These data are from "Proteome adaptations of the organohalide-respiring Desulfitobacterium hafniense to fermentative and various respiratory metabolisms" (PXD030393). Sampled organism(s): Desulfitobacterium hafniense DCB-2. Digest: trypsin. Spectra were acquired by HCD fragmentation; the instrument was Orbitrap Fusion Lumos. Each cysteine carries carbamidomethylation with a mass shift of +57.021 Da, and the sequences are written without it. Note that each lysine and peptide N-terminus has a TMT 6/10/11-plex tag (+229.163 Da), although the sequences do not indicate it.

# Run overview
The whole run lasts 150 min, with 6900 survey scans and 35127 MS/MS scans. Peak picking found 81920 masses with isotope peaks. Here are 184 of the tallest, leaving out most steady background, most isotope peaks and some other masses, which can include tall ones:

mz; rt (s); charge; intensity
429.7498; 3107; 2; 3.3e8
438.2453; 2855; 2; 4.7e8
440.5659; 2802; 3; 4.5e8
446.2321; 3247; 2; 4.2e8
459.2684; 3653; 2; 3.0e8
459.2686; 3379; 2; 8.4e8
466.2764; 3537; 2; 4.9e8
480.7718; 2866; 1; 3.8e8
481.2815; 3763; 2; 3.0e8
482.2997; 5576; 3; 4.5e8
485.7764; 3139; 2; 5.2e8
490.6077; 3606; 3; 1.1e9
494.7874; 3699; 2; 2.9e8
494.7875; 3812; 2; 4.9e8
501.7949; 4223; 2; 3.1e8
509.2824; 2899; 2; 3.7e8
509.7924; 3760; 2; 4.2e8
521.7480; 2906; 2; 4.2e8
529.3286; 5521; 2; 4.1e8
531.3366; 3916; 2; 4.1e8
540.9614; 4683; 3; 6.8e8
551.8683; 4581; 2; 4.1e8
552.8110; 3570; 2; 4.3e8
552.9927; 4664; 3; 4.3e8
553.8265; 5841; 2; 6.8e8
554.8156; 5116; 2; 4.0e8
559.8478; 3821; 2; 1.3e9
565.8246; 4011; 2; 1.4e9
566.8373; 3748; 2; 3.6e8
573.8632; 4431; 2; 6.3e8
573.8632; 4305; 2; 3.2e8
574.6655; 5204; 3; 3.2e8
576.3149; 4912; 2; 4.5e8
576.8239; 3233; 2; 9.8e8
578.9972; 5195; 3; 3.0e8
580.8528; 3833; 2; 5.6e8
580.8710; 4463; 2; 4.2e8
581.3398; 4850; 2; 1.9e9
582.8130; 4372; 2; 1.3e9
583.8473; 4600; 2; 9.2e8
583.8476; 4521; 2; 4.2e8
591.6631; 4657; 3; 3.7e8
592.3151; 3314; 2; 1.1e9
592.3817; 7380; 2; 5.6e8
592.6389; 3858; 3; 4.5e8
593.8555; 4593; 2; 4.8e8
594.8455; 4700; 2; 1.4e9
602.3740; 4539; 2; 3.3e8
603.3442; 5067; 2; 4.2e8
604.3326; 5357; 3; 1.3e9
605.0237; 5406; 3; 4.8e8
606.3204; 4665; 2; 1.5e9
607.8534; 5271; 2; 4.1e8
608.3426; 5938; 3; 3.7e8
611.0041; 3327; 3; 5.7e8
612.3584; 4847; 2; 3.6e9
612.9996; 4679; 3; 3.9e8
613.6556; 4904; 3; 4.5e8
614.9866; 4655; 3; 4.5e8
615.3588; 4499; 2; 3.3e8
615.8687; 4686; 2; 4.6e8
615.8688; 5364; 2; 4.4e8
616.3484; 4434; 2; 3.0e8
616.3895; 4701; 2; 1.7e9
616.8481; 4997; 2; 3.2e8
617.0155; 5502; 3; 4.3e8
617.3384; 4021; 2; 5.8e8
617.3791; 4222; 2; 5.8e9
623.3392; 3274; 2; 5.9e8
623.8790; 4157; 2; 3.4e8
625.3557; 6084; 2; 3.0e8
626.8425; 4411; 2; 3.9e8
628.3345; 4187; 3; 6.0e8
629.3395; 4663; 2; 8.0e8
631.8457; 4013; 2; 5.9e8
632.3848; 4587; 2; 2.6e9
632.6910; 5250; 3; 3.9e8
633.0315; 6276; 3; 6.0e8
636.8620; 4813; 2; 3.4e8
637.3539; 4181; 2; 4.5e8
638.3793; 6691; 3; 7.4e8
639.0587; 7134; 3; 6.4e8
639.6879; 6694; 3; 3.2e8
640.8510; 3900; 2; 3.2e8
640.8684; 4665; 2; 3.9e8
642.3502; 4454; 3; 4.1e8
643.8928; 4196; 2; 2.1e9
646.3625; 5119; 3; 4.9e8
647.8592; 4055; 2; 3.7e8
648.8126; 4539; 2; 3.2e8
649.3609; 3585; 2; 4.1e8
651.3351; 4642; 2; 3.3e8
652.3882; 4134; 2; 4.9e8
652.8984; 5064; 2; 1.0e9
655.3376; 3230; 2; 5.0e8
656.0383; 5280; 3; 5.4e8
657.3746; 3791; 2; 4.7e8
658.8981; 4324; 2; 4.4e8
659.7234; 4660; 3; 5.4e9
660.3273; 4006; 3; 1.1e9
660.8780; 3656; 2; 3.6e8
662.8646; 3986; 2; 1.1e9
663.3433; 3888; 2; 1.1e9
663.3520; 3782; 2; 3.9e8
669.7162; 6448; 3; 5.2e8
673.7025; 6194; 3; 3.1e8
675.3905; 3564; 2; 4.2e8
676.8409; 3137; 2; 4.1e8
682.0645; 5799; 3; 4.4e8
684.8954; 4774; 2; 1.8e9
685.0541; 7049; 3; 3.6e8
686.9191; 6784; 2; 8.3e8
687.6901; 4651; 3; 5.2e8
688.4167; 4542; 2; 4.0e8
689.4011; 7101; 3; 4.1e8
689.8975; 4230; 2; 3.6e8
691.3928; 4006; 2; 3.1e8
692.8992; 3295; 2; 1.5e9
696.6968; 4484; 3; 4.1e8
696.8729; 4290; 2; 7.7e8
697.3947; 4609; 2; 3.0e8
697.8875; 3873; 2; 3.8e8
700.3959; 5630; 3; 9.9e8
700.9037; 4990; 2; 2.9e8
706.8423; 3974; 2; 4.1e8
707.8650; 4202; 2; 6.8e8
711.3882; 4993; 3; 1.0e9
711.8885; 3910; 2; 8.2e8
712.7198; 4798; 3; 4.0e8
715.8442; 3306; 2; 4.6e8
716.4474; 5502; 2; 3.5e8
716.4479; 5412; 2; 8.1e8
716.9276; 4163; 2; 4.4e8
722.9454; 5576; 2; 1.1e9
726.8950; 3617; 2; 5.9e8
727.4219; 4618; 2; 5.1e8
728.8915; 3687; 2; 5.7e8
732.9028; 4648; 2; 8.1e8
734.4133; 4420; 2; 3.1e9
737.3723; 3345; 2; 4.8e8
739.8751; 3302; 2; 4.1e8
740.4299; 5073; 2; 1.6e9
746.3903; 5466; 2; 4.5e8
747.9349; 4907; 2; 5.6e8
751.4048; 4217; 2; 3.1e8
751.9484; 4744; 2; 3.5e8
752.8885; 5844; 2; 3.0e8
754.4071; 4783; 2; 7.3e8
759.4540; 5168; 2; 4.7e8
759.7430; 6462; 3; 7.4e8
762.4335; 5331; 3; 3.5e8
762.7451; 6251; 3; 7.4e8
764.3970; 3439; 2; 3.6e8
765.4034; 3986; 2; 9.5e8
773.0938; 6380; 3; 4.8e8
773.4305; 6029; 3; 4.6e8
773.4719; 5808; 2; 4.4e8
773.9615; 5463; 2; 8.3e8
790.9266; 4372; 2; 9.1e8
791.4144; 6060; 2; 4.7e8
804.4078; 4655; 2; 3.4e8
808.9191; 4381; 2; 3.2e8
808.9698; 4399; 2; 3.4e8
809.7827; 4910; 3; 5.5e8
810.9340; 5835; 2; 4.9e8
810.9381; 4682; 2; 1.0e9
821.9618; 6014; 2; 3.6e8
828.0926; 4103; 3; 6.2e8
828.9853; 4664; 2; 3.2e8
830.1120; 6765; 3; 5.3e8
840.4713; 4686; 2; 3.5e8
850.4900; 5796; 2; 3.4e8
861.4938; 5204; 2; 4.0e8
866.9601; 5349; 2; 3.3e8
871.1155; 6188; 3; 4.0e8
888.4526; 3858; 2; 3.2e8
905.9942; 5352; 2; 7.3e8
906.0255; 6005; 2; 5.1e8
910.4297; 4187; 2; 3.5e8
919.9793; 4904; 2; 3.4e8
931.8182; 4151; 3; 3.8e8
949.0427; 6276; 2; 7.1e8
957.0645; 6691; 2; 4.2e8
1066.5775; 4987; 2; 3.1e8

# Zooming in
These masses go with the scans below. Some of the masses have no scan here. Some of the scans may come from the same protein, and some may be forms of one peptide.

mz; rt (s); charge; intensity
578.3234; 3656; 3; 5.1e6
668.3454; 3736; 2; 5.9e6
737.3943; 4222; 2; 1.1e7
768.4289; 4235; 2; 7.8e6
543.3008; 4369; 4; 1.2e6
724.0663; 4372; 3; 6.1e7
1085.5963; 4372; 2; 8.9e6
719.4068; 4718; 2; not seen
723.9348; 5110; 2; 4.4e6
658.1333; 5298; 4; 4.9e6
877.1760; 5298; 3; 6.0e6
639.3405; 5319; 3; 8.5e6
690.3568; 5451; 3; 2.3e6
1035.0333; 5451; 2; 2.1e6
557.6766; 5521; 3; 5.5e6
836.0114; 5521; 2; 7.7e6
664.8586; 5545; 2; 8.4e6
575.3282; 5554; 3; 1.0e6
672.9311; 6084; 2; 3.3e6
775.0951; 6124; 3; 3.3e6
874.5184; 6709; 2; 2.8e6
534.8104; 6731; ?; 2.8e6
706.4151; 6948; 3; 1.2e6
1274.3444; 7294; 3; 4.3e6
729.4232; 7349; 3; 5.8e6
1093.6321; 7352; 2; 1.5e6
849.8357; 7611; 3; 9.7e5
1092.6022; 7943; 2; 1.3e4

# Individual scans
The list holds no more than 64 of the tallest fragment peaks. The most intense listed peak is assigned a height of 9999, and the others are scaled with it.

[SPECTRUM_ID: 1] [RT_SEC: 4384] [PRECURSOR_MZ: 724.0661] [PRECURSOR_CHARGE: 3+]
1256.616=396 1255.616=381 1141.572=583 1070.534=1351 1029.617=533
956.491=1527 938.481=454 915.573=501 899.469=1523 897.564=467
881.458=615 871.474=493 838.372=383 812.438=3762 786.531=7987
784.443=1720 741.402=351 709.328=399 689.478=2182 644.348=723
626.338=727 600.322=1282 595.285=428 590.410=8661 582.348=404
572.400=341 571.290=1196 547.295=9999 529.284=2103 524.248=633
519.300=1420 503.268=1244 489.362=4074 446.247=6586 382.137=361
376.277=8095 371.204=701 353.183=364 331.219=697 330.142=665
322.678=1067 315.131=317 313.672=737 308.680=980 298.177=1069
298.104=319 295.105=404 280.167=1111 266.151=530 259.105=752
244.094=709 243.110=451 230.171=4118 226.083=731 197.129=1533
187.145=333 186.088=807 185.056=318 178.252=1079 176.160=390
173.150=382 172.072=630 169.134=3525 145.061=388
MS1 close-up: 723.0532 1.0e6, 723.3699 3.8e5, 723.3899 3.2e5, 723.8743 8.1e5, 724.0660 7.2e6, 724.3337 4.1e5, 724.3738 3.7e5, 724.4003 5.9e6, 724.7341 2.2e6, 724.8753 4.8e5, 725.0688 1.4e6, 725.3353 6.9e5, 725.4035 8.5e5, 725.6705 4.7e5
Suggested sequence: TDTPPASGNANEPVTIK - 0.99
From: Lipoprotein (Dhaf_1485, B8FP12)
Annotation:
145.061  internal SG
169.134  internal PV-28
172.072  internal GN
186.088  internal NA
197.129  internal PV
226.083  internal NE-18
230.171  tag ion
243.110  internal GNA
244.094  internal NE
259.105  internal SGN
266.151  internal PPA
280.167  internal PVT-18
298.177  internal PVT
315.131  internal ANE
330.142  internal ASGN
331.219  b1
353.183  internal PPAS
376.277  y1
446.247  b2
489.362  y2
519.300  a3
524.248  internal PPASGN
529.284  b3-18
547.295  b3
572.400  y3-18
590.410  y3
626.338  b4-18
644.348  b4
689.478  y4
741.402  b5
784.443  a6
786.531  y5
812.438  b6
871.474  a7
881.458  b7-18
897.564  y6-18
899.469  b7
915.573  y6
938.481  b8-18
956.491  b8
1029.617  y7
1070.534  b9
1141.572  b10
1255.616  b11
1256.616  b11 iso1

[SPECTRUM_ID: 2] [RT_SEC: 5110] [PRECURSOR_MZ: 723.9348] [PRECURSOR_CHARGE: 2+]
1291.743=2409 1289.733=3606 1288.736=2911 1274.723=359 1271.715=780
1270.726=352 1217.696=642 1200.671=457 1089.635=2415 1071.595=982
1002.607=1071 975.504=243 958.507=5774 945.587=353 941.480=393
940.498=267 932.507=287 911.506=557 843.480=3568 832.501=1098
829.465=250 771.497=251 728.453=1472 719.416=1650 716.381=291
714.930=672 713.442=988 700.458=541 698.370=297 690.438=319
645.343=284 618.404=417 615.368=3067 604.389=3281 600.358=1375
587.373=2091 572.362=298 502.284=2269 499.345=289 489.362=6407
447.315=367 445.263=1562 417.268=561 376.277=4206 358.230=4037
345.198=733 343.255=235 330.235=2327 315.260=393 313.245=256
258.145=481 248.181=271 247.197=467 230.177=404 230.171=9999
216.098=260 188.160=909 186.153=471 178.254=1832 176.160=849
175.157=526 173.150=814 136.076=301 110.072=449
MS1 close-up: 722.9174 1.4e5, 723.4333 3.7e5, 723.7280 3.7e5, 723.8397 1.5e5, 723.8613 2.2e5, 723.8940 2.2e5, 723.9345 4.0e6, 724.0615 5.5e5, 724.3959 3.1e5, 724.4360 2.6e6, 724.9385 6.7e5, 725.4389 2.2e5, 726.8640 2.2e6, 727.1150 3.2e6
Suggested sequence: QSGLIDDLK - 0.99
From: TsaA-like domain-containing protein (Dhaf_2238, B8FSQ9)
Annotation:
230.171  tag ion
258.145  internal SGL
330.235  a1
358.230  b1
376.277  y1
417.268  a2
445.263  b2
489.362  y2
502.284  b3
587.373  a4
604.389  y3
615.368  b4
700.458  a5
714.930  prec-18^2
719.416  y4
728.453  b5
832.501  y5
843.480  b6
940.498  b7-18
941.480  b7-17
945.587  y6
958.507  b7
1002.607  y7
1071.595  b8
1089.635  y8

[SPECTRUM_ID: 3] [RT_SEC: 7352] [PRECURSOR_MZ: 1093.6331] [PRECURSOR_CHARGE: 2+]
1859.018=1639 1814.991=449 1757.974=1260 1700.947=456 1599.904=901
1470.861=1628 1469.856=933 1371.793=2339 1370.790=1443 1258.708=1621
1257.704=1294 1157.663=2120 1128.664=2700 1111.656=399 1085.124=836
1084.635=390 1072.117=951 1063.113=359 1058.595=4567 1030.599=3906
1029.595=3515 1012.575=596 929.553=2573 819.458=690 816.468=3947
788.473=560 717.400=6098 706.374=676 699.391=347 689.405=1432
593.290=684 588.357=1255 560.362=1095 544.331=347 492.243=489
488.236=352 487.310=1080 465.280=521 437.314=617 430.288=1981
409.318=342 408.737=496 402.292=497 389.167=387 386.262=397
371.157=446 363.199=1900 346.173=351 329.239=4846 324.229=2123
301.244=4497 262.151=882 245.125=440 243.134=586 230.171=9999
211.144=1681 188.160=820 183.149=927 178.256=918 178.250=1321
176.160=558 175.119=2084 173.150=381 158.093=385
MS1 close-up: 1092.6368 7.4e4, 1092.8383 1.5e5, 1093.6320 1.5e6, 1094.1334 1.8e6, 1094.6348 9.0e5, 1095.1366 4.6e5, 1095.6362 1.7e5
Suggested sequence: VTGTEVLEVPLLLTETSR - 0.99
From: Histidinol-phosphate aminotransferase (hisC, B8FP20)
Annotation:
158.093  y1-17
175.119  y1
183.149  internal PL-28
211.144  internal PL
230.171  tag ion
243.134  internal LE
245.125  y2-17
262.151  y2
301.244  a1
324.229  internal PLL
329.239  b1
346.173  y3-17
363.199  y3
389.167  internal TGTE
402.292  a2
430.288  b2
437.314  internal PLLL
487.310  b3
492.243  y4
560.362  a4
588.357  b4
593.290  y5
689.405  a5
699.391  b5-18
706.374  y6
717.400  b5
788.473  a6
816.468  b6
819.458  y7
929.553  b7
1012.575  y9-17
1029.595  y9
1030.599  a8
1058.595  b8
1085.124  prec-17^2
1128.664  y10
1157.663  b9
1257.704  y11
1258.708  y11 iso1
1370.790  y12
1371.793  y12 iso1
1469.856  y13
1470.861  y13 iso1

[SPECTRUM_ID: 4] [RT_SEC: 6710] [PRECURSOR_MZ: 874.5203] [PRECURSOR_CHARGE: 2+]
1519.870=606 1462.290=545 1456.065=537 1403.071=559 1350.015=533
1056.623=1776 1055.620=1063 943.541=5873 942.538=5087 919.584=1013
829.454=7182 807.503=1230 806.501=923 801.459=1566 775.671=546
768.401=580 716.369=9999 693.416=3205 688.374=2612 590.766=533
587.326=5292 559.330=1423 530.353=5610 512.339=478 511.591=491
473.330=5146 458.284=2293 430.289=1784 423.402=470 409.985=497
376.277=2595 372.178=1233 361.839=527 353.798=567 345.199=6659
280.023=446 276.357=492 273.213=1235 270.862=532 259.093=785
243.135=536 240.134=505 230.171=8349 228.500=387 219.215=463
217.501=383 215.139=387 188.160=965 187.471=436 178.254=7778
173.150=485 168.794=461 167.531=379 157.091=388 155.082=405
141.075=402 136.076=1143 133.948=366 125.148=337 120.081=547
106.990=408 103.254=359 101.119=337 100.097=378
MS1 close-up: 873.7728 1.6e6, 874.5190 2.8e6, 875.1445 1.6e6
Suggested sequence: DIEEILIYGPK - 0.99
From: Cobyrinic acid ac-diamide synthase (Dhaf_4132, B8FTP9)
Annotation:
136.076  imm Y
155.082  internal GP
215.139  internal IE-28
230.171  tag ion
243.135  internal IE
259.093  internal EE
345.199  b1
372.178  internal IEE
376.277  y1
430.289  a2
458.284  b2
473.330  y2
512.339  y3-18
530.353  y3
559.330  a3
587.326  b3
688.374  a4
693.416  y4
716.369  b4
801.459  a5
806.501  y5
829.454  b5
919.584  y6
942.538  b6
943.541  b6 iso1
1055.620  b7

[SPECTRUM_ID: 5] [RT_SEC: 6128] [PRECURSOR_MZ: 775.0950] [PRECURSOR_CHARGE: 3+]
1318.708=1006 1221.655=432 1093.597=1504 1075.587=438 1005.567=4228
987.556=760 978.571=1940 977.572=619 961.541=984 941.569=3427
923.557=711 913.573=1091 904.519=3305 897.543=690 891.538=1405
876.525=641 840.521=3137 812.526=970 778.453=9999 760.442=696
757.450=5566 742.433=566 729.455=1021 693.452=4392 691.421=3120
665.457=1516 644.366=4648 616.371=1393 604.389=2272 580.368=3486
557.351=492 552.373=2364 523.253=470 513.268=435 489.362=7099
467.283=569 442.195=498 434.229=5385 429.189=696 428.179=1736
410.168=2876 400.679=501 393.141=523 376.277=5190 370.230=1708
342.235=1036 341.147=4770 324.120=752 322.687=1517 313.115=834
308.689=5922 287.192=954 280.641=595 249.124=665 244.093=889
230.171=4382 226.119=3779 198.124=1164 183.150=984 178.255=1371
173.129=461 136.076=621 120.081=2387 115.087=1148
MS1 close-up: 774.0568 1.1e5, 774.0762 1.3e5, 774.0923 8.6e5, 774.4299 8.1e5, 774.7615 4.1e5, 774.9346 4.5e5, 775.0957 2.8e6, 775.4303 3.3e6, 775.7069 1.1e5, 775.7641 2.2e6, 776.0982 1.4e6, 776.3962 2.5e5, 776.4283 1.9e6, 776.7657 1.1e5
Suggested sequence: GM(+15.99)PIIFTPQDSISSDLK - 0.65; or GM(+15.99)PILFTPQDSISSDLK - 0.30
Leucine and isoleucine cannot be told apart here.
From: Putative cell wall binding repeat 2-containing protein (Dhaf_2155, B8FS51)
Annotation for the first candidate:
120.081  imm F
198.124  internal PQ-28
226.119  internal PQ
230.171  tag ion
244.093  internal QD
249.124  internal FT
287.192  b1
341.147  internal PQD
370.230  b2-64
376.277  y1
428.179  internal PQDS
434.229  b2
442.195  internal TPQD
467.283  b3-64
489.362  y2
513.268  b3-18
580.368  b4-64
604.389  y3
616.371  a4
644.366  b4
691.421  y4
693.452  b5-64
729.455  a5
757.450  b5
760.442  y5-18
778.453  y5
840.521  b6-64
876.525  a6
891.538  y6
904.519  b6
941.569  b7-64
961.541  y7-17
977.572  a7
978.571  y7
987.556  b7-18
1005.567  b7
1075.587  y8-18
1093.597  y8
1221.655  y9
1318.708  y10

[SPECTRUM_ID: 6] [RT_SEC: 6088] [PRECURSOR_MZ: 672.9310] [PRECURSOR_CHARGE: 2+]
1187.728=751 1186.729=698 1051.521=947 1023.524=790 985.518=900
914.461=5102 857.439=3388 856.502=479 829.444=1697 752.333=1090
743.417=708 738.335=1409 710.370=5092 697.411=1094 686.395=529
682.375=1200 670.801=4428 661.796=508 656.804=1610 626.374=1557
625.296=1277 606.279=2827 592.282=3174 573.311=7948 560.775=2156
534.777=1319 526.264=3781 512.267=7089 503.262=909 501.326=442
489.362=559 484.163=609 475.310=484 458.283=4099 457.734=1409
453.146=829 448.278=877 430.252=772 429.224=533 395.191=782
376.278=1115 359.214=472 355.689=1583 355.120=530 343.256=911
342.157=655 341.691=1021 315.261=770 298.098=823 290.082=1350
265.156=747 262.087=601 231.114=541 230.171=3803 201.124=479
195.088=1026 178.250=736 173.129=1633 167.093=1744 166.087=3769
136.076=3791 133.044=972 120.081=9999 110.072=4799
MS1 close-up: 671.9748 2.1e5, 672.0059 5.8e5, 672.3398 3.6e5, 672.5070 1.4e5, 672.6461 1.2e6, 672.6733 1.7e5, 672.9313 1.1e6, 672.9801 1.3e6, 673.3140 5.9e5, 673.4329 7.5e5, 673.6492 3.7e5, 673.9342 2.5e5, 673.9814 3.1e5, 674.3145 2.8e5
Suggested sequence: LDVEGILK - 0.90
From: Histidinol-phosphate aminotransferase (hisC, B8FP20)
Annotation:
230.171  tag ion
315.261  a1
343.256  b1
376.278  y1
458.283  b2
489.362  y2
686.395  b4
743.417  b5
856.502  b6

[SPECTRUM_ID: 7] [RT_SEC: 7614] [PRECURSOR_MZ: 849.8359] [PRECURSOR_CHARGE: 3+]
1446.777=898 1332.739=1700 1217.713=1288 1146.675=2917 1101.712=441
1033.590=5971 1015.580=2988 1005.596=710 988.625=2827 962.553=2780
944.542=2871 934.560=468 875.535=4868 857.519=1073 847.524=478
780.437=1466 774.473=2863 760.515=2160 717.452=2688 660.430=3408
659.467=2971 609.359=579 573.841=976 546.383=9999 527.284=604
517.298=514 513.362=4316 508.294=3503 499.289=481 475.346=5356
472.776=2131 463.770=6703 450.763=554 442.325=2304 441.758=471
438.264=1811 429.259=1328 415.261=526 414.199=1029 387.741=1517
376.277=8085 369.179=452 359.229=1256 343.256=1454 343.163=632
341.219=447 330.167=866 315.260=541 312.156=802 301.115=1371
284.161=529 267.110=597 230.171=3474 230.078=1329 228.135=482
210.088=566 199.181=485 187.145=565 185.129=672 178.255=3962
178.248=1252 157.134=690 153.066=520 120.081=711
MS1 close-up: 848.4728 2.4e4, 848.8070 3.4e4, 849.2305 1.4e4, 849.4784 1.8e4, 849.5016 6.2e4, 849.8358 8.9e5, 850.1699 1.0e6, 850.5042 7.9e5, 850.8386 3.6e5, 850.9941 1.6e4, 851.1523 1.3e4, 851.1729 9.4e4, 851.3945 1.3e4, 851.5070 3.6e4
Suggested sequence: IVAFGGTSALADNLLDTIAVK - 0.99
From: Putative cell wall binding repeat 2-containing protein (Dhaf_2155, B8FS51)
Annotation:
120.081  imm F
157.134  internal AL-28
185.129  internal AL
228.135  internal NL
230.078  internal DN
230.171  tag ion
301.115  internal ADN
312.156  internal LDT-18
315.260  a1
330.167  internal LDT
341.219  internal NLL
343.163  internal DNL
343.256  b1
376.277  y1
414.199  internal LADN
442.325  b2
475.346  y2
513.362  b3
546.383  y3
659.467  y4
660.430  b4
717.452  b5
760.515  y5
774.473  b6
857.519  b7-18
934.560  a8
944.542  y17^2
962.553  b8
988.625  y7
1005.596  a9
1015.580  b9-18
1033.590  b9
1101.712  y8
1146.675  b10
1217.713  b11
1332.739  b12
1446.777  b13

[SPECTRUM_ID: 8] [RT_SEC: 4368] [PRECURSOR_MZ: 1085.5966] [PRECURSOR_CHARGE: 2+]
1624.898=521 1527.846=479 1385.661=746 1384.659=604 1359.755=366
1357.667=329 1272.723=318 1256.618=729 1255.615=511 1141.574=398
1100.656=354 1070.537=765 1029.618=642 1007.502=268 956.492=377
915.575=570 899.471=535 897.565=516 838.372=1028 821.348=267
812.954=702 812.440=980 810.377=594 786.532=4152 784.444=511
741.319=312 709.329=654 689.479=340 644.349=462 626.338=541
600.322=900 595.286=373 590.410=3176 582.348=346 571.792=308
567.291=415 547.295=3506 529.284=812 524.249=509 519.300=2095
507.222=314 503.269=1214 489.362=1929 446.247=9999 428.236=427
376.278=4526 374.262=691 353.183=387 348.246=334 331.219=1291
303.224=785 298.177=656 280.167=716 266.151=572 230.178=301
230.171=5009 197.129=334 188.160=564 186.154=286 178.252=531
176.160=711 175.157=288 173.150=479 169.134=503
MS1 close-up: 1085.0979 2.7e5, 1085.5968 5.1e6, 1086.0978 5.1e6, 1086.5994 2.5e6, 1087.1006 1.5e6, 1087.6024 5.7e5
The same neutral mass as scan 1, at another charge and at about the same time. Shared peaks include that scan's b11, y1, y2, y3, y4, y5, y6 and y7.
Suggested sequence: TDTPPASGNANEPVTIK - 0.99
From: Lipoprotein (Dhaf_1485, B8FP12)
Annotation:
169.134  internal PV-28
197.129  internal PV
230.171  tag ion
266.151  internal PPA
280.167  internal PVT-18
298.177  internal PVT
303.224  a1
331.219  b1
353.183  internal PPAS
376.278  y1
428.236  b2-18
446.247  b2
489.362  y2
519.300  a3
524.249  internal PPASGN
529.284  b3-18
547.295  b3
590.410  y3
626.338  b4-18
644.349  b4
689.479  y4
784.444  a6
786.532  y5
812.440  b6
897.565  y6-18
899.471  b7
915.575  y6
956.492  b8
1029.618  y7
1070.537  b9
1100.656  y8
1141.574  b10
1255.615  b11
1256.618  b11 iso1
1384.659  b12
1385.661  b12 iso1

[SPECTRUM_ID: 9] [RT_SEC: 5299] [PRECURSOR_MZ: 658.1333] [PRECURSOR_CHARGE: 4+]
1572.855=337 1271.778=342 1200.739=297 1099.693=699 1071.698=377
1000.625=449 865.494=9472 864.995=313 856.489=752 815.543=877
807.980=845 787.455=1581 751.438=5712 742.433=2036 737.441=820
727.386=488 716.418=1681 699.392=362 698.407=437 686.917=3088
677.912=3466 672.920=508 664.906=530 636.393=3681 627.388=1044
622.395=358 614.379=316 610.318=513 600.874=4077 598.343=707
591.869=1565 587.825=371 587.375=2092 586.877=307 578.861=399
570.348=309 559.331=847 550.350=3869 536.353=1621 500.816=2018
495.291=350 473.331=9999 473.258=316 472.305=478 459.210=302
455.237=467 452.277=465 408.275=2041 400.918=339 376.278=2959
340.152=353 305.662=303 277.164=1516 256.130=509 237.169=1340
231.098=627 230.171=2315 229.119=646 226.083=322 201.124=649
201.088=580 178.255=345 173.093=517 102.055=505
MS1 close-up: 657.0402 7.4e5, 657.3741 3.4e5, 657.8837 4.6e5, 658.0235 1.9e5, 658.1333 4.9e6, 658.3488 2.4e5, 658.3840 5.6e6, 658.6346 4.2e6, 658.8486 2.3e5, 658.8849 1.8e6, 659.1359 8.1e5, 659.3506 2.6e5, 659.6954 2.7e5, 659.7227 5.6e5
Suggested sequence: LKDGAGVTATELDIAENPK - 0.99
From: Lipoprotein (Dhaf_1485, B8FP12)
Annotation:
102.055  imm E
173.093  internal TA
201.088  internal AE
201.124  internal VT
229.119  internal LD
230.171  tag ion
231.098  internal TE
237.169  y2^2
376.278  y1
408.275  b3^2
459.210  internal TELD
472.305  b5^2
473.331  y2
500.816  b6^2
550.350  b7^2
570.348  y3-17
587.375  y3
591.869  b8-18^2
600.874  b8^2
627.388  b9-18^2
636.393  b9^2
677.912  b10-18^2
686.917  b10^2
698.407  y4-18
699.392  y4-17
716.418  y4
742.433  b11-18^2
751.438  b11^2
787.455  y5
807.980  b12^2
815.543  b3
856.489  b13-18^2
865.494  b13^2
1000.625  b6
1071.698  a7
1099.693  b7
1200.739  b8
1271.778  b9

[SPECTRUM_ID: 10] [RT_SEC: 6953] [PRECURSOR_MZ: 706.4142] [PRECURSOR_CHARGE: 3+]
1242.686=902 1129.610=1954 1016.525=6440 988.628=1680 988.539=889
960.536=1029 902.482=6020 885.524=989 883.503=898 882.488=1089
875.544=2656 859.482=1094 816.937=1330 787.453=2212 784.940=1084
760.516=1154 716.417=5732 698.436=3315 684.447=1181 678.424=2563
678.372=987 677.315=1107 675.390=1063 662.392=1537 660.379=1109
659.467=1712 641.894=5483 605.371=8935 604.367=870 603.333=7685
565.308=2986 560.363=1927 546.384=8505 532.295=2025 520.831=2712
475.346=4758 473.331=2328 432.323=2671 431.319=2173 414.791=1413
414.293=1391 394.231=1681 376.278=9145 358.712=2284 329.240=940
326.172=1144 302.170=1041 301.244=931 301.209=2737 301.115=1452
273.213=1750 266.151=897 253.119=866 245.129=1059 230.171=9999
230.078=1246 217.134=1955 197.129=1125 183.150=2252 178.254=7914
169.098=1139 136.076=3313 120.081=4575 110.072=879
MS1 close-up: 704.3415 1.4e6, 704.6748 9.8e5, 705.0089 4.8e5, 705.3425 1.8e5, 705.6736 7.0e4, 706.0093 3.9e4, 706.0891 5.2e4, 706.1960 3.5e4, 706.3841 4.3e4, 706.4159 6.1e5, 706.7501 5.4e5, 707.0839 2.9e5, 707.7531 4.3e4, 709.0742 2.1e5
Against scan 7, this peptide measures about 430.27 Da lighter. Shared peaks include scan 7's y1, y2, y3, y4, y5 and y7. Moved by the same mass: scan 7's b8 to 532.295 (b4 here), b9 to 603.333 (b5 here), b10 to 716.417 (b6 here), b11 to 787.453 (b7 here), b12 to 902.482 (b8 here).
Suggested sequence: GGTSALADNLLDTIAVK - 0.99
From: Putative cell wall binding repeat 2-containing protein (Dhaf_2155, B8FS51)
Annotation:
230.171  tag ion
301.115  internal ADN
376.278  y1
475.346  y2
532.295  b4
546.384  y3
603.333  b5
659.467  y4
716.417  b6
760.516  y5
787.453  b7
875.544  y6
902.482  b8
988.628  y7
1016.525  b9
1129.610  b10
1242.686  b11

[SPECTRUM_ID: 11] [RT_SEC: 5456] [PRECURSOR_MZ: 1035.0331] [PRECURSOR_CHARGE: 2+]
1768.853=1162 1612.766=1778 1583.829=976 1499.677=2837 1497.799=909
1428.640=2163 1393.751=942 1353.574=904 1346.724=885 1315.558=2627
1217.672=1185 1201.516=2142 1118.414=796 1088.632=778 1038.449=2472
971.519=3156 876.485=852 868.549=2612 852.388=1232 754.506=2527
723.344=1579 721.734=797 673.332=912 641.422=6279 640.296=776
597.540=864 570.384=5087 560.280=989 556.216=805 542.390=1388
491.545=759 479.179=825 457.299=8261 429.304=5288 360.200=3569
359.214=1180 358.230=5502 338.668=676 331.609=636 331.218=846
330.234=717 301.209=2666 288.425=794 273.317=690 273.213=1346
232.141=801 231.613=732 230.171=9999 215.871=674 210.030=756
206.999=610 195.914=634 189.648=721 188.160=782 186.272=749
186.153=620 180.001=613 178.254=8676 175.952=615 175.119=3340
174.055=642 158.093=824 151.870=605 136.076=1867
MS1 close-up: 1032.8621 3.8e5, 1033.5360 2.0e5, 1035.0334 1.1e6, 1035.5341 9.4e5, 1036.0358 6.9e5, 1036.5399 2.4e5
Suggested sequence: AGVIALNYGEEYAEQGR - 0.99
From: Histidinol-phosphate aminotransferase (hisC, B8FP20)
Annotation:
136.076  imm Y
158.093  y1-17
175.119  y1
230.171  tag ion
232.141  y2
273.213  a1
301.209  b1
330.234  a2
358.230  b2
360.200  y3
429.304  a3
457.299  b3
479.179  internal YGEE
542.390  a4
560.280  y5
570.384  b4
641.422  b5
723.344  y6
754.506  b6
852.388  y7
868.549  b7
1038.449  y9
1088.632  b9
1201.516  y10
1217.672  b10
1315.558  y11
1346.724  b11
1428.640  y12
1499.677  y13
1612.766  y14
1768.853  y16

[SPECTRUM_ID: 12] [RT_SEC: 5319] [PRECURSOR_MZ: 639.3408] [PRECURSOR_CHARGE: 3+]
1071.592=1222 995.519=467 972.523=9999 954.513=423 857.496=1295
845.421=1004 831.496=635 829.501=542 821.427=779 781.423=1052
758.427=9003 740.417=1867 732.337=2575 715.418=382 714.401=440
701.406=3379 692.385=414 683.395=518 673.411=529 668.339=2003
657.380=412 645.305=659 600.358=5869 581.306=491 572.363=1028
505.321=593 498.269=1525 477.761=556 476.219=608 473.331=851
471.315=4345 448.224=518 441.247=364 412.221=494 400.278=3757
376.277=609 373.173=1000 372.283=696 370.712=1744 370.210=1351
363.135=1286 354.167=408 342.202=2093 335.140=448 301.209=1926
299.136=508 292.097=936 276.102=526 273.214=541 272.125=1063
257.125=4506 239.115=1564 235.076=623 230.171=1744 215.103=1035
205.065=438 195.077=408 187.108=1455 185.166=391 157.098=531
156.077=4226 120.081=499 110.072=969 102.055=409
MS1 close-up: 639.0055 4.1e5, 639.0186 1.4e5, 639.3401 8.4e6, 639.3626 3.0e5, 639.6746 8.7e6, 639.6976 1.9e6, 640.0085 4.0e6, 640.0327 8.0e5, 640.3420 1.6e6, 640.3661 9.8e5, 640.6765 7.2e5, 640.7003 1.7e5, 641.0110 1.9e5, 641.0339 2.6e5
Suggested sequence: AVYEEFETNVEK - 0.60
From: Glutamate synthase, NADH/NADPH, small subunit (Dhaf_0947, B8FYC3), if the peptide is right
Annotation:
102.055  imm E
120.081  imm F
230.171  tag ion
273.214  a1
301.209  b1
372.283  a2
376.277  y1
400.278  b2
505.321  y2
668.339  y9-18^2
692.385  b4
701.406  y4-17
821.427  b5

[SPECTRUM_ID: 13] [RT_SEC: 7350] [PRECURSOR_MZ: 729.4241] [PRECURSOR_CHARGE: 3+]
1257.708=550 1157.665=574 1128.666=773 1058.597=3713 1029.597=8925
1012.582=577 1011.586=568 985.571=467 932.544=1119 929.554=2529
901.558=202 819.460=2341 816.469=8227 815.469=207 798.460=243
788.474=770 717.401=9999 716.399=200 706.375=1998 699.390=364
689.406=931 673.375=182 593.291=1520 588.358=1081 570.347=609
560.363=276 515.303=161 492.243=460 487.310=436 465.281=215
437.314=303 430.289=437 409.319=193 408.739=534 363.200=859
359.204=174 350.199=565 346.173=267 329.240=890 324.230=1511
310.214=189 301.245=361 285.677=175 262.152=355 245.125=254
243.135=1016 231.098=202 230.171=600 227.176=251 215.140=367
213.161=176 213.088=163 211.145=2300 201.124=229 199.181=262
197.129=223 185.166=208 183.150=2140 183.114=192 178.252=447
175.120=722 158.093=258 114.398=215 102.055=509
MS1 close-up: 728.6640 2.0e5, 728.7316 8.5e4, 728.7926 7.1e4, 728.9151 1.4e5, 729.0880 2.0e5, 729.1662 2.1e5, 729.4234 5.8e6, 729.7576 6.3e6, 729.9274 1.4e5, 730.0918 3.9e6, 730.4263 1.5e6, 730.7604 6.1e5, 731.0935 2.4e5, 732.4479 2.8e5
Same neutral mass as scan 3, in a different charge state and at about the same time. Recurring here: scan 3's y3, y4, y5, y6, y7, y9, y10 and y11.
Suggested sequence: VTGTEVLEVPLLLTETSR - 0.99
From: Histidinol-phosphate aminotransferase (hisC, B8FP20)
Annotation:
102.055  imm E
158.093  y1-17
175.120  y1
183.150  internal PL-28
185.166  internal VL-28
197.129  internal VP
199.181  internal LL-28
211.145  internal PL
213.088  internal TE-18
213.161  internal VL
215.140  internal LT
227.176  internal LL
230.171  tag ion
231.098  internal TE
243.135  internal LE
245.125  y2-17
262.152  y2
301.245  a1
310.214  internal VPL
324.230  internal PLL
329.240  b1
346.173  y3-17
363.200  y3
430.289  b2
437.314  internal PLLL
487.310  b3
492.243  y4
515.303  y9^2
560.363  a4
570.347  b4-18
588.358  b4
593.291  y5
689.406  a5
699.390  b5-18
706.375  y6
717.401  b5
788.474  a6
798.460  b6-18
816.469  b6
819.460  y7
901.558  a7
929.554  b7
932.544  y8
1011.586  y9-18
1012.582  y9-18 iso1
1029.597  y9
1058.597  b8
1128.666  y10
1157.665  b9
1257.708  y11

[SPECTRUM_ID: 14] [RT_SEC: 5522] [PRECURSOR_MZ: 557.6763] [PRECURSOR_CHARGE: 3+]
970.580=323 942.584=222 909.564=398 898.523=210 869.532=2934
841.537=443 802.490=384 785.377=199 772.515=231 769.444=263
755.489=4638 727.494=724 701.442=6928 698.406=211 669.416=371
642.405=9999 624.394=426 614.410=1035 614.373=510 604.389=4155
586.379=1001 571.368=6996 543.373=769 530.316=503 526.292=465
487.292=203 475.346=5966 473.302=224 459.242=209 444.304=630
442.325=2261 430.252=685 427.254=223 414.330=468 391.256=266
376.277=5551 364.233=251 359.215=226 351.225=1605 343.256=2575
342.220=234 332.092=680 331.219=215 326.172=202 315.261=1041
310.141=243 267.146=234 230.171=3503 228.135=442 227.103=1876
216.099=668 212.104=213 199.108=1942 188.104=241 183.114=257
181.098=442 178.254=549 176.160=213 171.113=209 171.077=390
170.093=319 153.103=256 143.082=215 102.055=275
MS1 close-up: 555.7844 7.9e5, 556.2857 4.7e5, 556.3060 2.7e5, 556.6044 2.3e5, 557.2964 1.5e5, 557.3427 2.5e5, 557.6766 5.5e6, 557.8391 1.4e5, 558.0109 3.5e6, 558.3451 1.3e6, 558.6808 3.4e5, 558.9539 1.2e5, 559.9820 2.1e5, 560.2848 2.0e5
Suggested sequence: LVEALNTPEVK - 0.99
From: Lipoprotein (Dhaf_1485, B8FP12)
Annotation:
102.055  imm E
171.113  internal TP-28
181.098  internal TP-18
188.104  internal NT-28
199.108  internal TP
216.099  internal NT
227.103  internal PE
228.135  internal LN
230.171  tag ion
315.261  a1
326.172  internal PEV
342.220  y4-18^2
343.256  b1
351.225  y4^2
376.277  y1
414.330  a2
442.325  b2
475.346  y2
543.373  a3
571.368  b3
586.379  y3-18
604.389  y3
614.410  a4
624.394  b4-18
642.405  b4
701.442  y4
727.494  a5
755.489  b5
802.490  y5
841.537  a6
869.532  b6
898.523  y6-18
942.584  a7
970.580  b7

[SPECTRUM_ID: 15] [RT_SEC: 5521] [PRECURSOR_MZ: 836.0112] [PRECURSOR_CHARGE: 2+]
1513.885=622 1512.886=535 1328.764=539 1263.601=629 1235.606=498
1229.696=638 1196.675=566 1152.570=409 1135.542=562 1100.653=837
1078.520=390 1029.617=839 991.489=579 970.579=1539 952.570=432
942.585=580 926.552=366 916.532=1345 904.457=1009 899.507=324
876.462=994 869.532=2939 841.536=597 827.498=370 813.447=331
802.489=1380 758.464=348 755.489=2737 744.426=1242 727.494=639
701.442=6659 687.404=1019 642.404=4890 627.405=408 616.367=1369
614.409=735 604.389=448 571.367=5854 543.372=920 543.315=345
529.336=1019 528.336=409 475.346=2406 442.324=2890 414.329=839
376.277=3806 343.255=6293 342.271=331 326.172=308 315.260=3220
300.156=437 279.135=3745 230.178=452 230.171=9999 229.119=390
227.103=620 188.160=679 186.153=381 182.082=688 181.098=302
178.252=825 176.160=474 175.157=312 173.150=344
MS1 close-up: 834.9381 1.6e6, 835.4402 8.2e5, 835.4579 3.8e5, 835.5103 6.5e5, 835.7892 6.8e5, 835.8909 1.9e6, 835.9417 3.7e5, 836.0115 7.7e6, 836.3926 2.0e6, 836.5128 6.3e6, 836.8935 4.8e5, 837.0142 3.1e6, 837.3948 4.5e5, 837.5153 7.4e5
The same neutral mass as scan 14, at another charge and at about the same time. Recurring here: that scan's b5, b6, b7, y1, y2, y3, y4 and y5.
Suggested sequence: LVEALNTPEVK - 0.99
From: Lipoprotein (Dhaf_1485, B8FP12)
Annotation:
227.103  internal PE
229.119  internal VE
230.171  tag ion
300.156  internal VEA
315.260  a1
326.172  internal PEV
343.255  b1
376.277  y1
414.329  a2
442.324  b2
475.346  y2
543.372  a3
571.367  b3
604.389  y3
614.409  a4
642.404  b4
701.442  y4
727.494  a5
755.489  b5
802.489  y5
827.498  prec-17^2
841.536  a6
869.532  b6
899.507  y6-17
916.532  y6
942.585  a7
952.570  b7-18
970.579  b7
1029.617  y7
1100.653  y8
1196.675  b9
1229.696  y9
1328.764  y10

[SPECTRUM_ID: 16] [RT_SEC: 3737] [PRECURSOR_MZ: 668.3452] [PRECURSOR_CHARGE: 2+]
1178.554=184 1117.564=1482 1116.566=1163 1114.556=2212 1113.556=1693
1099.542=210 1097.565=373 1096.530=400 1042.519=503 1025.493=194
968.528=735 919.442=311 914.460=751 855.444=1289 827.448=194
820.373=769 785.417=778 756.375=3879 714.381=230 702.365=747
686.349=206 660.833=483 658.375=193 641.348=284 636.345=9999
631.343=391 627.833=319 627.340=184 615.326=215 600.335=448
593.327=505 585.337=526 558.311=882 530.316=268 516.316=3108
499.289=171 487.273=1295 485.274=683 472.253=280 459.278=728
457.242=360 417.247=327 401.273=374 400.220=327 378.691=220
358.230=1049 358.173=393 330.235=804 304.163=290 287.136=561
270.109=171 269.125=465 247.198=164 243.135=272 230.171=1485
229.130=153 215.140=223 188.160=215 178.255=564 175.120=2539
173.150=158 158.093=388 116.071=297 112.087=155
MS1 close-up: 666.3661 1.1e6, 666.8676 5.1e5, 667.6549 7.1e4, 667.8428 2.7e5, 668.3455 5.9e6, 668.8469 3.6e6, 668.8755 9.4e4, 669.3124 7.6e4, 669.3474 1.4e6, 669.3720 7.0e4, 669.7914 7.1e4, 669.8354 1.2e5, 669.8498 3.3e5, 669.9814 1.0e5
Suggested sequence: QEAM(+15.99)DVLER - 0.99
From: 4Fe-4S ferredoxin iron-sulfur binding domain protein (Dhaf_2122, B8FS20)
Annotation:
112.087  imm R-17
158.093  y1-17
175.120  y1
230.171  tag ion
287.136  y2-17
304.163  y2
330.235  a1
358.230  b1
400.220  y3-17
417.247  y3
459.278  a2
487.273  b2
499.289  y4-17
516.316  y4
530.316  a3
558.311  b3
631.343  y5
636.345  prec-64^2
641.348  b4-64
714.381  y6-64
756.375  b5-64
785.417  y7-64
820.373  b5
855.444  b6-64
914.460  y8-64
919.442  b6
968.528  b7-64
1097.565  b8-64

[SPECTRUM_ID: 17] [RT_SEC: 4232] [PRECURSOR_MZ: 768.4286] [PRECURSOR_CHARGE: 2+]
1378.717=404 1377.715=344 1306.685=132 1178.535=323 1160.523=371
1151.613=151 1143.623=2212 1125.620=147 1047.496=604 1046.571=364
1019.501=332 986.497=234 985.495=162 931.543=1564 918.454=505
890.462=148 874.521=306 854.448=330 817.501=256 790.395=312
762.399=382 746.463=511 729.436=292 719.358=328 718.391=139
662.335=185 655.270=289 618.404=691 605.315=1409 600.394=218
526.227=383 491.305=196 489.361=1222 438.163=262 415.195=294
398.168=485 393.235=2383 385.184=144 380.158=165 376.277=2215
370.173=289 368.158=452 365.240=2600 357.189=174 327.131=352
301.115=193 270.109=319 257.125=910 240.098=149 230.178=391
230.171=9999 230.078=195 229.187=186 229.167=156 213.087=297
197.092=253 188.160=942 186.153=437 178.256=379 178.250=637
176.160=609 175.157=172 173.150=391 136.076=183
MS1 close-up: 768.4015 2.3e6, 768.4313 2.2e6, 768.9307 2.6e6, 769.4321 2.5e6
Suggested sequence: YPDGGAQELK - 0.99
From: Histidinol-phosphate aminotransferase (hisC, B8FP20)
Annotation:
136.076  imm Y
213.087  internal PD
230.078  internal DGG
230.171  tag ion
257.125  internal GAQ
270.109  internal PDG
301.115  internal DGGA
327.131  internal PDGG
365.240  a1
376.277  y1
393.235  b1
398.168  internal PDGGA
489.361  y2
526.227  internal PDGGAQ
600.394  y3-18
605.315  b3
618.404  y3
662.335  b4
719.358  b5
729.436  y4-17
746.463  y4
762.399  a6
790.395  b6
817.501  y5
874.521  y6
890.462  a7
918.454  b7
931.543  y7
1019.501  a8
1046.571  y8
1047.496  b8
1125.620  y9-18
1143.623  y9

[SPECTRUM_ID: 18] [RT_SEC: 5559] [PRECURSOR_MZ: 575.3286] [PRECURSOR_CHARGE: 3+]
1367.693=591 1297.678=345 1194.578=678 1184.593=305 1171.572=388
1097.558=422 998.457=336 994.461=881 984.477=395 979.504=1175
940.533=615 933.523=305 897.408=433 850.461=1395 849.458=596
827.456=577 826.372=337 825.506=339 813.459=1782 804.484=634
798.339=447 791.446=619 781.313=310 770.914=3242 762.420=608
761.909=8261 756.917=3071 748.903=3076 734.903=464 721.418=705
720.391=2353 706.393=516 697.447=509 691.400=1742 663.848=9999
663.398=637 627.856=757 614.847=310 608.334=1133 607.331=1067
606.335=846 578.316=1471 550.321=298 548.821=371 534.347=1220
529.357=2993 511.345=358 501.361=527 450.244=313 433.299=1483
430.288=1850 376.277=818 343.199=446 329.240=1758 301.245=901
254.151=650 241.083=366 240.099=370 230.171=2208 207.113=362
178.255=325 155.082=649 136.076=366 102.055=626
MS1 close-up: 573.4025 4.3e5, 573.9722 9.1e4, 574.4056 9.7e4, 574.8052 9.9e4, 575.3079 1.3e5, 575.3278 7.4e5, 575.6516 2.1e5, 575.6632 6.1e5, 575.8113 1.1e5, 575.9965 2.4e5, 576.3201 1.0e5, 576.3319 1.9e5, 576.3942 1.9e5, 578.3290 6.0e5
Suggested sequence: FNSLIEQETGK - 0.90
From: 4Fe-4S ferredoxin iron-sulfur binding domain protein (Dhaf_1510, B8FP37)
Annotation:
102.055  imm E
230.171  tag ion
376.277  y1
433.299  y2
534.347  y3
550.321  a3
578.316  b3
691.400  b4
791.446  y5
804.484  b5
933.523  b6

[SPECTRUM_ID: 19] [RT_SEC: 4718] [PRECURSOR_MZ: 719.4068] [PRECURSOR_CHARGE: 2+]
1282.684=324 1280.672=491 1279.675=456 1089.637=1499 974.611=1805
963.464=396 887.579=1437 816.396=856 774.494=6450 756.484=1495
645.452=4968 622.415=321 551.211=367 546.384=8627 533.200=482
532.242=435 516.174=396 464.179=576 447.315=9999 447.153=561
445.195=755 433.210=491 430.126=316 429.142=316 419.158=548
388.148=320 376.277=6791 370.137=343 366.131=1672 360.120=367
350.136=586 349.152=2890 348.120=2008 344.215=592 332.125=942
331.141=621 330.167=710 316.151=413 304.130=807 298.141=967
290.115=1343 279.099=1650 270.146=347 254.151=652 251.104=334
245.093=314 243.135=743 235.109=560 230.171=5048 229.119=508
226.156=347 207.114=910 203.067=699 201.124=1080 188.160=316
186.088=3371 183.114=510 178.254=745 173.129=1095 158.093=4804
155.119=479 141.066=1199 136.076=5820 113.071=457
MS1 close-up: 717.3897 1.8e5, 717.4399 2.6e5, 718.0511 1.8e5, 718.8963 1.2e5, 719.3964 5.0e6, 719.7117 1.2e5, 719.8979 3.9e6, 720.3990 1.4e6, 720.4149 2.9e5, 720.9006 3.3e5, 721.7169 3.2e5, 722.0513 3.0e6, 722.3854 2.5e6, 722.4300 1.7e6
Suggested sequence: no reliable match

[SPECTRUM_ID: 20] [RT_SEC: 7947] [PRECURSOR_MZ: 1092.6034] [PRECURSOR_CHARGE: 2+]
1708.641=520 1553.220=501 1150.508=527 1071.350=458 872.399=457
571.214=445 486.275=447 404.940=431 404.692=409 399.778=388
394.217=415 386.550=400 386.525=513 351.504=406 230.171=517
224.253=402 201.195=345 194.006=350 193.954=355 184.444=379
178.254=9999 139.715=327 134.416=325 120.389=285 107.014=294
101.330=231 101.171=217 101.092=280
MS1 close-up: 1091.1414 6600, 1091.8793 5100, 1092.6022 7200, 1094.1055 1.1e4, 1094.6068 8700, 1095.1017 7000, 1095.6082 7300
Suggested sequence: no confident match

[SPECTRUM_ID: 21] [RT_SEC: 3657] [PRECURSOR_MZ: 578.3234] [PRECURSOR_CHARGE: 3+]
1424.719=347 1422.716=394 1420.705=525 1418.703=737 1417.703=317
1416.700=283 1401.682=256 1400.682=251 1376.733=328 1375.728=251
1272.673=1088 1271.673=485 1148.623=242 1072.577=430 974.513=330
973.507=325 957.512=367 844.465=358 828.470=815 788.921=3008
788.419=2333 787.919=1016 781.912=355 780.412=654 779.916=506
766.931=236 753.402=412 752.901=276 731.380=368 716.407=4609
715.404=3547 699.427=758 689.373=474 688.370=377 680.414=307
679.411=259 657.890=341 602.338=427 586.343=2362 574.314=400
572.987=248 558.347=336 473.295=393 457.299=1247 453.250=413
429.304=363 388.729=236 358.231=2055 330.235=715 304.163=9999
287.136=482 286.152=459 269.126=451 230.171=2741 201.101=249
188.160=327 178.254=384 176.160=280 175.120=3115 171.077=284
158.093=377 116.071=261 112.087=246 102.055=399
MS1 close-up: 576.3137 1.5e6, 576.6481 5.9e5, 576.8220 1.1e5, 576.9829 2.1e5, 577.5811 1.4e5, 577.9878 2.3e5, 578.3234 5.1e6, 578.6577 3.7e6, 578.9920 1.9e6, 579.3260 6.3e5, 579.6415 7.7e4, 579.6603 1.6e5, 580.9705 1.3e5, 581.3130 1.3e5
Suggested sequence: QVEIEEKDER - 0.99
From: Uncharacterized protein (DSY0156, Q251U7)
Annotation:
102.055  imm E
112.087  imm R-17
158.093  y1-17
175.120  y1
230.171  tag ion
286.152  y2-18
287.136  y2-17
304.163  y2
330.235  a1
358.231  b1
388.729  y4^2
429.304  a2
453.250  y5^2
457.299  b2
473.295  internal KD
558.347  a3
574.314  y7^2
586.343  b3
602.338  internal EKD
657.890  b7^2
688.370  y9^2
699.427  b4
715.404  b8^2
731.380  internal EEKD
828.470  b5
957.512  b6
1375.728  y9
1376.733  y9 iso1

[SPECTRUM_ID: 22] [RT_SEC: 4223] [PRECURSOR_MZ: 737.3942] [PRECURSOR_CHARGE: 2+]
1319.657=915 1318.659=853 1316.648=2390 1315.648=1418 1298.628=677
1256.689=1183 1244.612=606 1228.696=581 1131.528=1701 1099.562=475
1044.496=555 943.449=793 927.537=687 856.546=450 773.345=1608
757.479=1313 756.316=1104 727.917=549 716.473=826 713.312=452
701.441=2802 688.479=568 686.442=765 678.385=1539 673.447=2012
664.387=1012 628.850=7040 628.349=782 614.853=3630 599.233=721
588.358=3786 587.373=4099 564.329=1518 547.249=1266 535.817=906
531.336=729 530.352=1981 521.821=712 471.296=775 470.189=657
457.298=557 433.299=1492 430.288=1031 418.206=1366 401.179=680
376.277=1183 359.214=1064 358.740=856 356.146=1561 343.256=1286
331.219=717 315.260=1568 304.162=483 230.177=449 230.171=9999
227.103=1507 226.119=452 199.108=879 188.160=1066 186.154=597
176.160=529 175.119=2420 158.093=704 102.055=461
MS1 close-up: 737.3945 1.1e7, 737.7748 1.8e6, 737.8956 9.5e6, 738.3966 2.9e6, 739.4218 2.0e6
Suggested sequence: LSTGLPEENER - 0.99
From: Histidinol-phosphate aminotransferase (hisC, B8FP20)
Annotation:
102.055  imm E
158.093  y1-17
175.119  y1
230.171  tag ion
304.162  y2
315.260  a1
343.256  b1
356.146  internal PEE
401.179  y3-17
418.206  y3
430.288  b2
470.189  internal PEEN
531.336  b3
547.249  y4
588.358  b4
599.233  internal PEENE
673.447  a5
701.441  b5
756.316  y6-17
773.345  y6
927.537  b7
943.449  y8
1044.496  y9
1131.528  y10
Apparently also in the isolation window: EKPQEGEVVAVGPGK, charge 3, m/z 737.77; its peaks: y1 376.277, y2 433.299, y3 530.352, y4 587.373, y5 686.442, b2 716.473, y6 757.479, y7 856.546, b7 1256.689

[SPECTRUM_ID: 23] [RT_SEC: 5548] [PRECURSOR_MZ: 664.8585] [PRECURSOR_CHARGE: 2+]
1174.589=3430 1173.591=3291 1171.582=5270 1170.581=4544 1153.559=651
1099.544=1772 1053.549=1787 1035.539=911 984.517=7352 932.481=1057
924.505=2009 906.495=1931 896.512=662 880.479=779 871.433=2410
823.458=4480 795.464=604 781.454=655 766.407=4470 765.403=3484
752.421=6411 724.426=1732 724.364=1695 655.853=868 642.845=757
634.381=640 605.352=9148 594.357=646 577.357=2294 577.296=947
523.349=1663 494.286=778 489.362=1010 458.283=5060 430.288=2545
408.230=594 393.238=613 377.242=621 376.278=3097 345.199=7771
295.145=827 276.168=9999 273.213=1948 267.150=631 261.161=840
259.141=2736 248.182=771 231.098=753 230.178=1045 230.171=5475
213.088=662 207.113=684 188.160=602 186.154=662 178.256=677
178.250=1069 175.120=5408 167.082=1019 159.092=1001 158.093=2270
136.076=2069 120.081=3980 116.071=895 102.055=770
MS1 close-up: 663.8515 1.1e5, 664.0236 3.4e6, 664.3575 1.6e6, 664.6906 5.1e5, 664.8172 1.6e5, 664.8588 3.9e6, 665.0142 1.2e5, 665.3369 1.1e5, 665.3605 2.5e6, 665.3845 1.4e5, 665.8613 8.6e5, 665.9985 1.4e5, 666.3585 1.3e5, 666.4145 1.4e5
Suggested sequence: DLFFATETR - 0.99
From: 4Fe-4S ferredoxin iron-sulfur binding domain protein (Dhaf_2122, B8FS20)
Annotation:
102.055  imm E
120.081  imm F
158.093  y1-17
175.120  y1
213.088  internal TE-18
230.171  tag ion
231.098  internal TE
259.141  y2-17
261.161  internal LF
267.150  internal FF-28
276.168  y2
295.145  internal FF
345.199  b1
408.230  internal LFF
430.288  a2
458.283  b2
577.296  y5
577.357  a3
605.352  b3
655.853  prec-18^2
724.364  y6
724.426  a4
752.421  b4
795.464  a5
823.458  b5
871.433  y7
896.512  a6
906.495  b6-18
924.505  b6
984.517  y8
1035.539  b7-18
1053.549  b7

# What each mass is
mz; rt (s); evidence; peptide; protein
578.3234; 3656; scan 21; QVEIEEKDER; Uncharacterized protein (Q251U7)
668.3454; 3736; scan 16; QEAM(+15.99)DVLER; 4Fe-4S ferredoxin iron-sulfur binding domain protein (B8FS20)
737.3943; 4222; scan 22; LSTGLPEENER; hisC
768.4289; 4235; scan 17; YPDGGAQELK; hisC
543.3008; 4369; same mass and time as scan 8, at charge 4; TDTPPASGNANEPVTIK; Lipoprotein (B8FP12)
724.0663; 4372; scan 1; TDTPPASGNANEPVTIK; Lipoprotein (B8FP12)
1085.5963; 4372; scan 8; TDTPPASGNANEPVTIK; Lipoprotein (B8FP12)
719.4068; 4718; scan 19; unassigned; -
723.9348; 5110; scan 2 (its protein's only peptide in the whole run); QSGLIDDLK; TsaA-like domain-containing protein (B8FSQ9) (rests on one peptide)
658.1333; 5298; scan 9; LKDGAGVTATELDIAENPK; Lipoprotein (B8FP12)
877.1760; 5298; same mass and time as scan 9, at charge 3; LKDGAGVTATELDIAENPK; Lipoprotein (B8FP12)
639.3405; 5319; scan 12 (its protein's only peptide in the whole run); AVYEEFETNVEK (uncertain); Glutamate synthase, NADH/NADPH, small subunit (B8FYC3), if the peptide is right (rests on one peptide)
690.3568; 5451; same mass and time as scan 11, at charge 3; AGVIALNYGEEYAEQGR; hisC
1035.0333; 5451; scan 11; AGVIALNYGEEYAEQGR; hisC
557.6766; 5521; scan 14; LVEALNTPEVK; Lipoprotein (B8FP12)
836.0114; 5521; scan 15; LVEALNTPEVK; Lipoprotein (B8FP12)
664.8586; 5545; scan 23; DLFFATETR; 4Fe-4S ferredoxin iron-sulfur binding domain protein (B8FS20)
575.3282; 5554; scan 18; FNSLIEQETGK; 4Fe-4S ferredoxin iron-sulfur binding domain protein (B8FP37)
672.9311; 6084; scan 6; LDVEGILK; hisC
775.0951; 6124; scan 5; GM(+15.99)PIIFTPQDSISSDLK (I or L uncertain); Putative cell wall binding repeat 2-containing protein (B8FS51)
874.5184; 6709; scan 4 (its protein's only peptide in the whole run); DIEEILIYGPK; Cobyrinic acid ac-diamide synthase (B8FTP9) (rests on one peptide)
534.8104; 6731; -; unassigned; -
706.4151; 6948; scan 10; GGTSALADNLLDTIAVK; Putative cell wall binding repeat 2-containing protein (B8FS51)
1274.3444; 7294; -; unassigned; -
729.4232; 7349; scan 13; VTGTEVLEVPLLLTETSR; hisC
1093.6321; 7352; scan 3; VTGTEVLEVPLLLTETSR; hisC
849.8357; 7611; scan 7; IVAFGGTSALADNLLDTIAVK; Putative cell wall binding repeat 2-containing protein (B8FS51)
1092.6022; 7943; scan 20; unassigned; -

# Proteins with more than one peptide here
- Scans 1, 8, 9, 14 and 15: 3 peptides of Lipoprotein (Dhaf_1485, B8FP12). These scans cover residues 30-46, 167-185 and 256-266 of its 281 residues.
- Scans 3, 6, 11, 13, 17 and 22: 5 peptides of Histidinol-phosphate aminotransferase (hisC, B8FP20). These scans cover residues 59-68, 122-139, 143-150, 259-275 and 340-350 of its 360 residues.
- Scans 5, 7 and 10: 3 peptides of Putative cell wall binding repeat 2-containing protein (Dhaf_2155, B8FS51). These scans cover residues 192-208 and 316-336 of its 649 residues.
- Scans 16 and 23: 2 peptides of 4Fe-4S ferredoxin iron-sulfur binding domain protein (Dhaf_2122, B8FS20). These scans cover residues 137-145 and 230-238 of its 421 residues.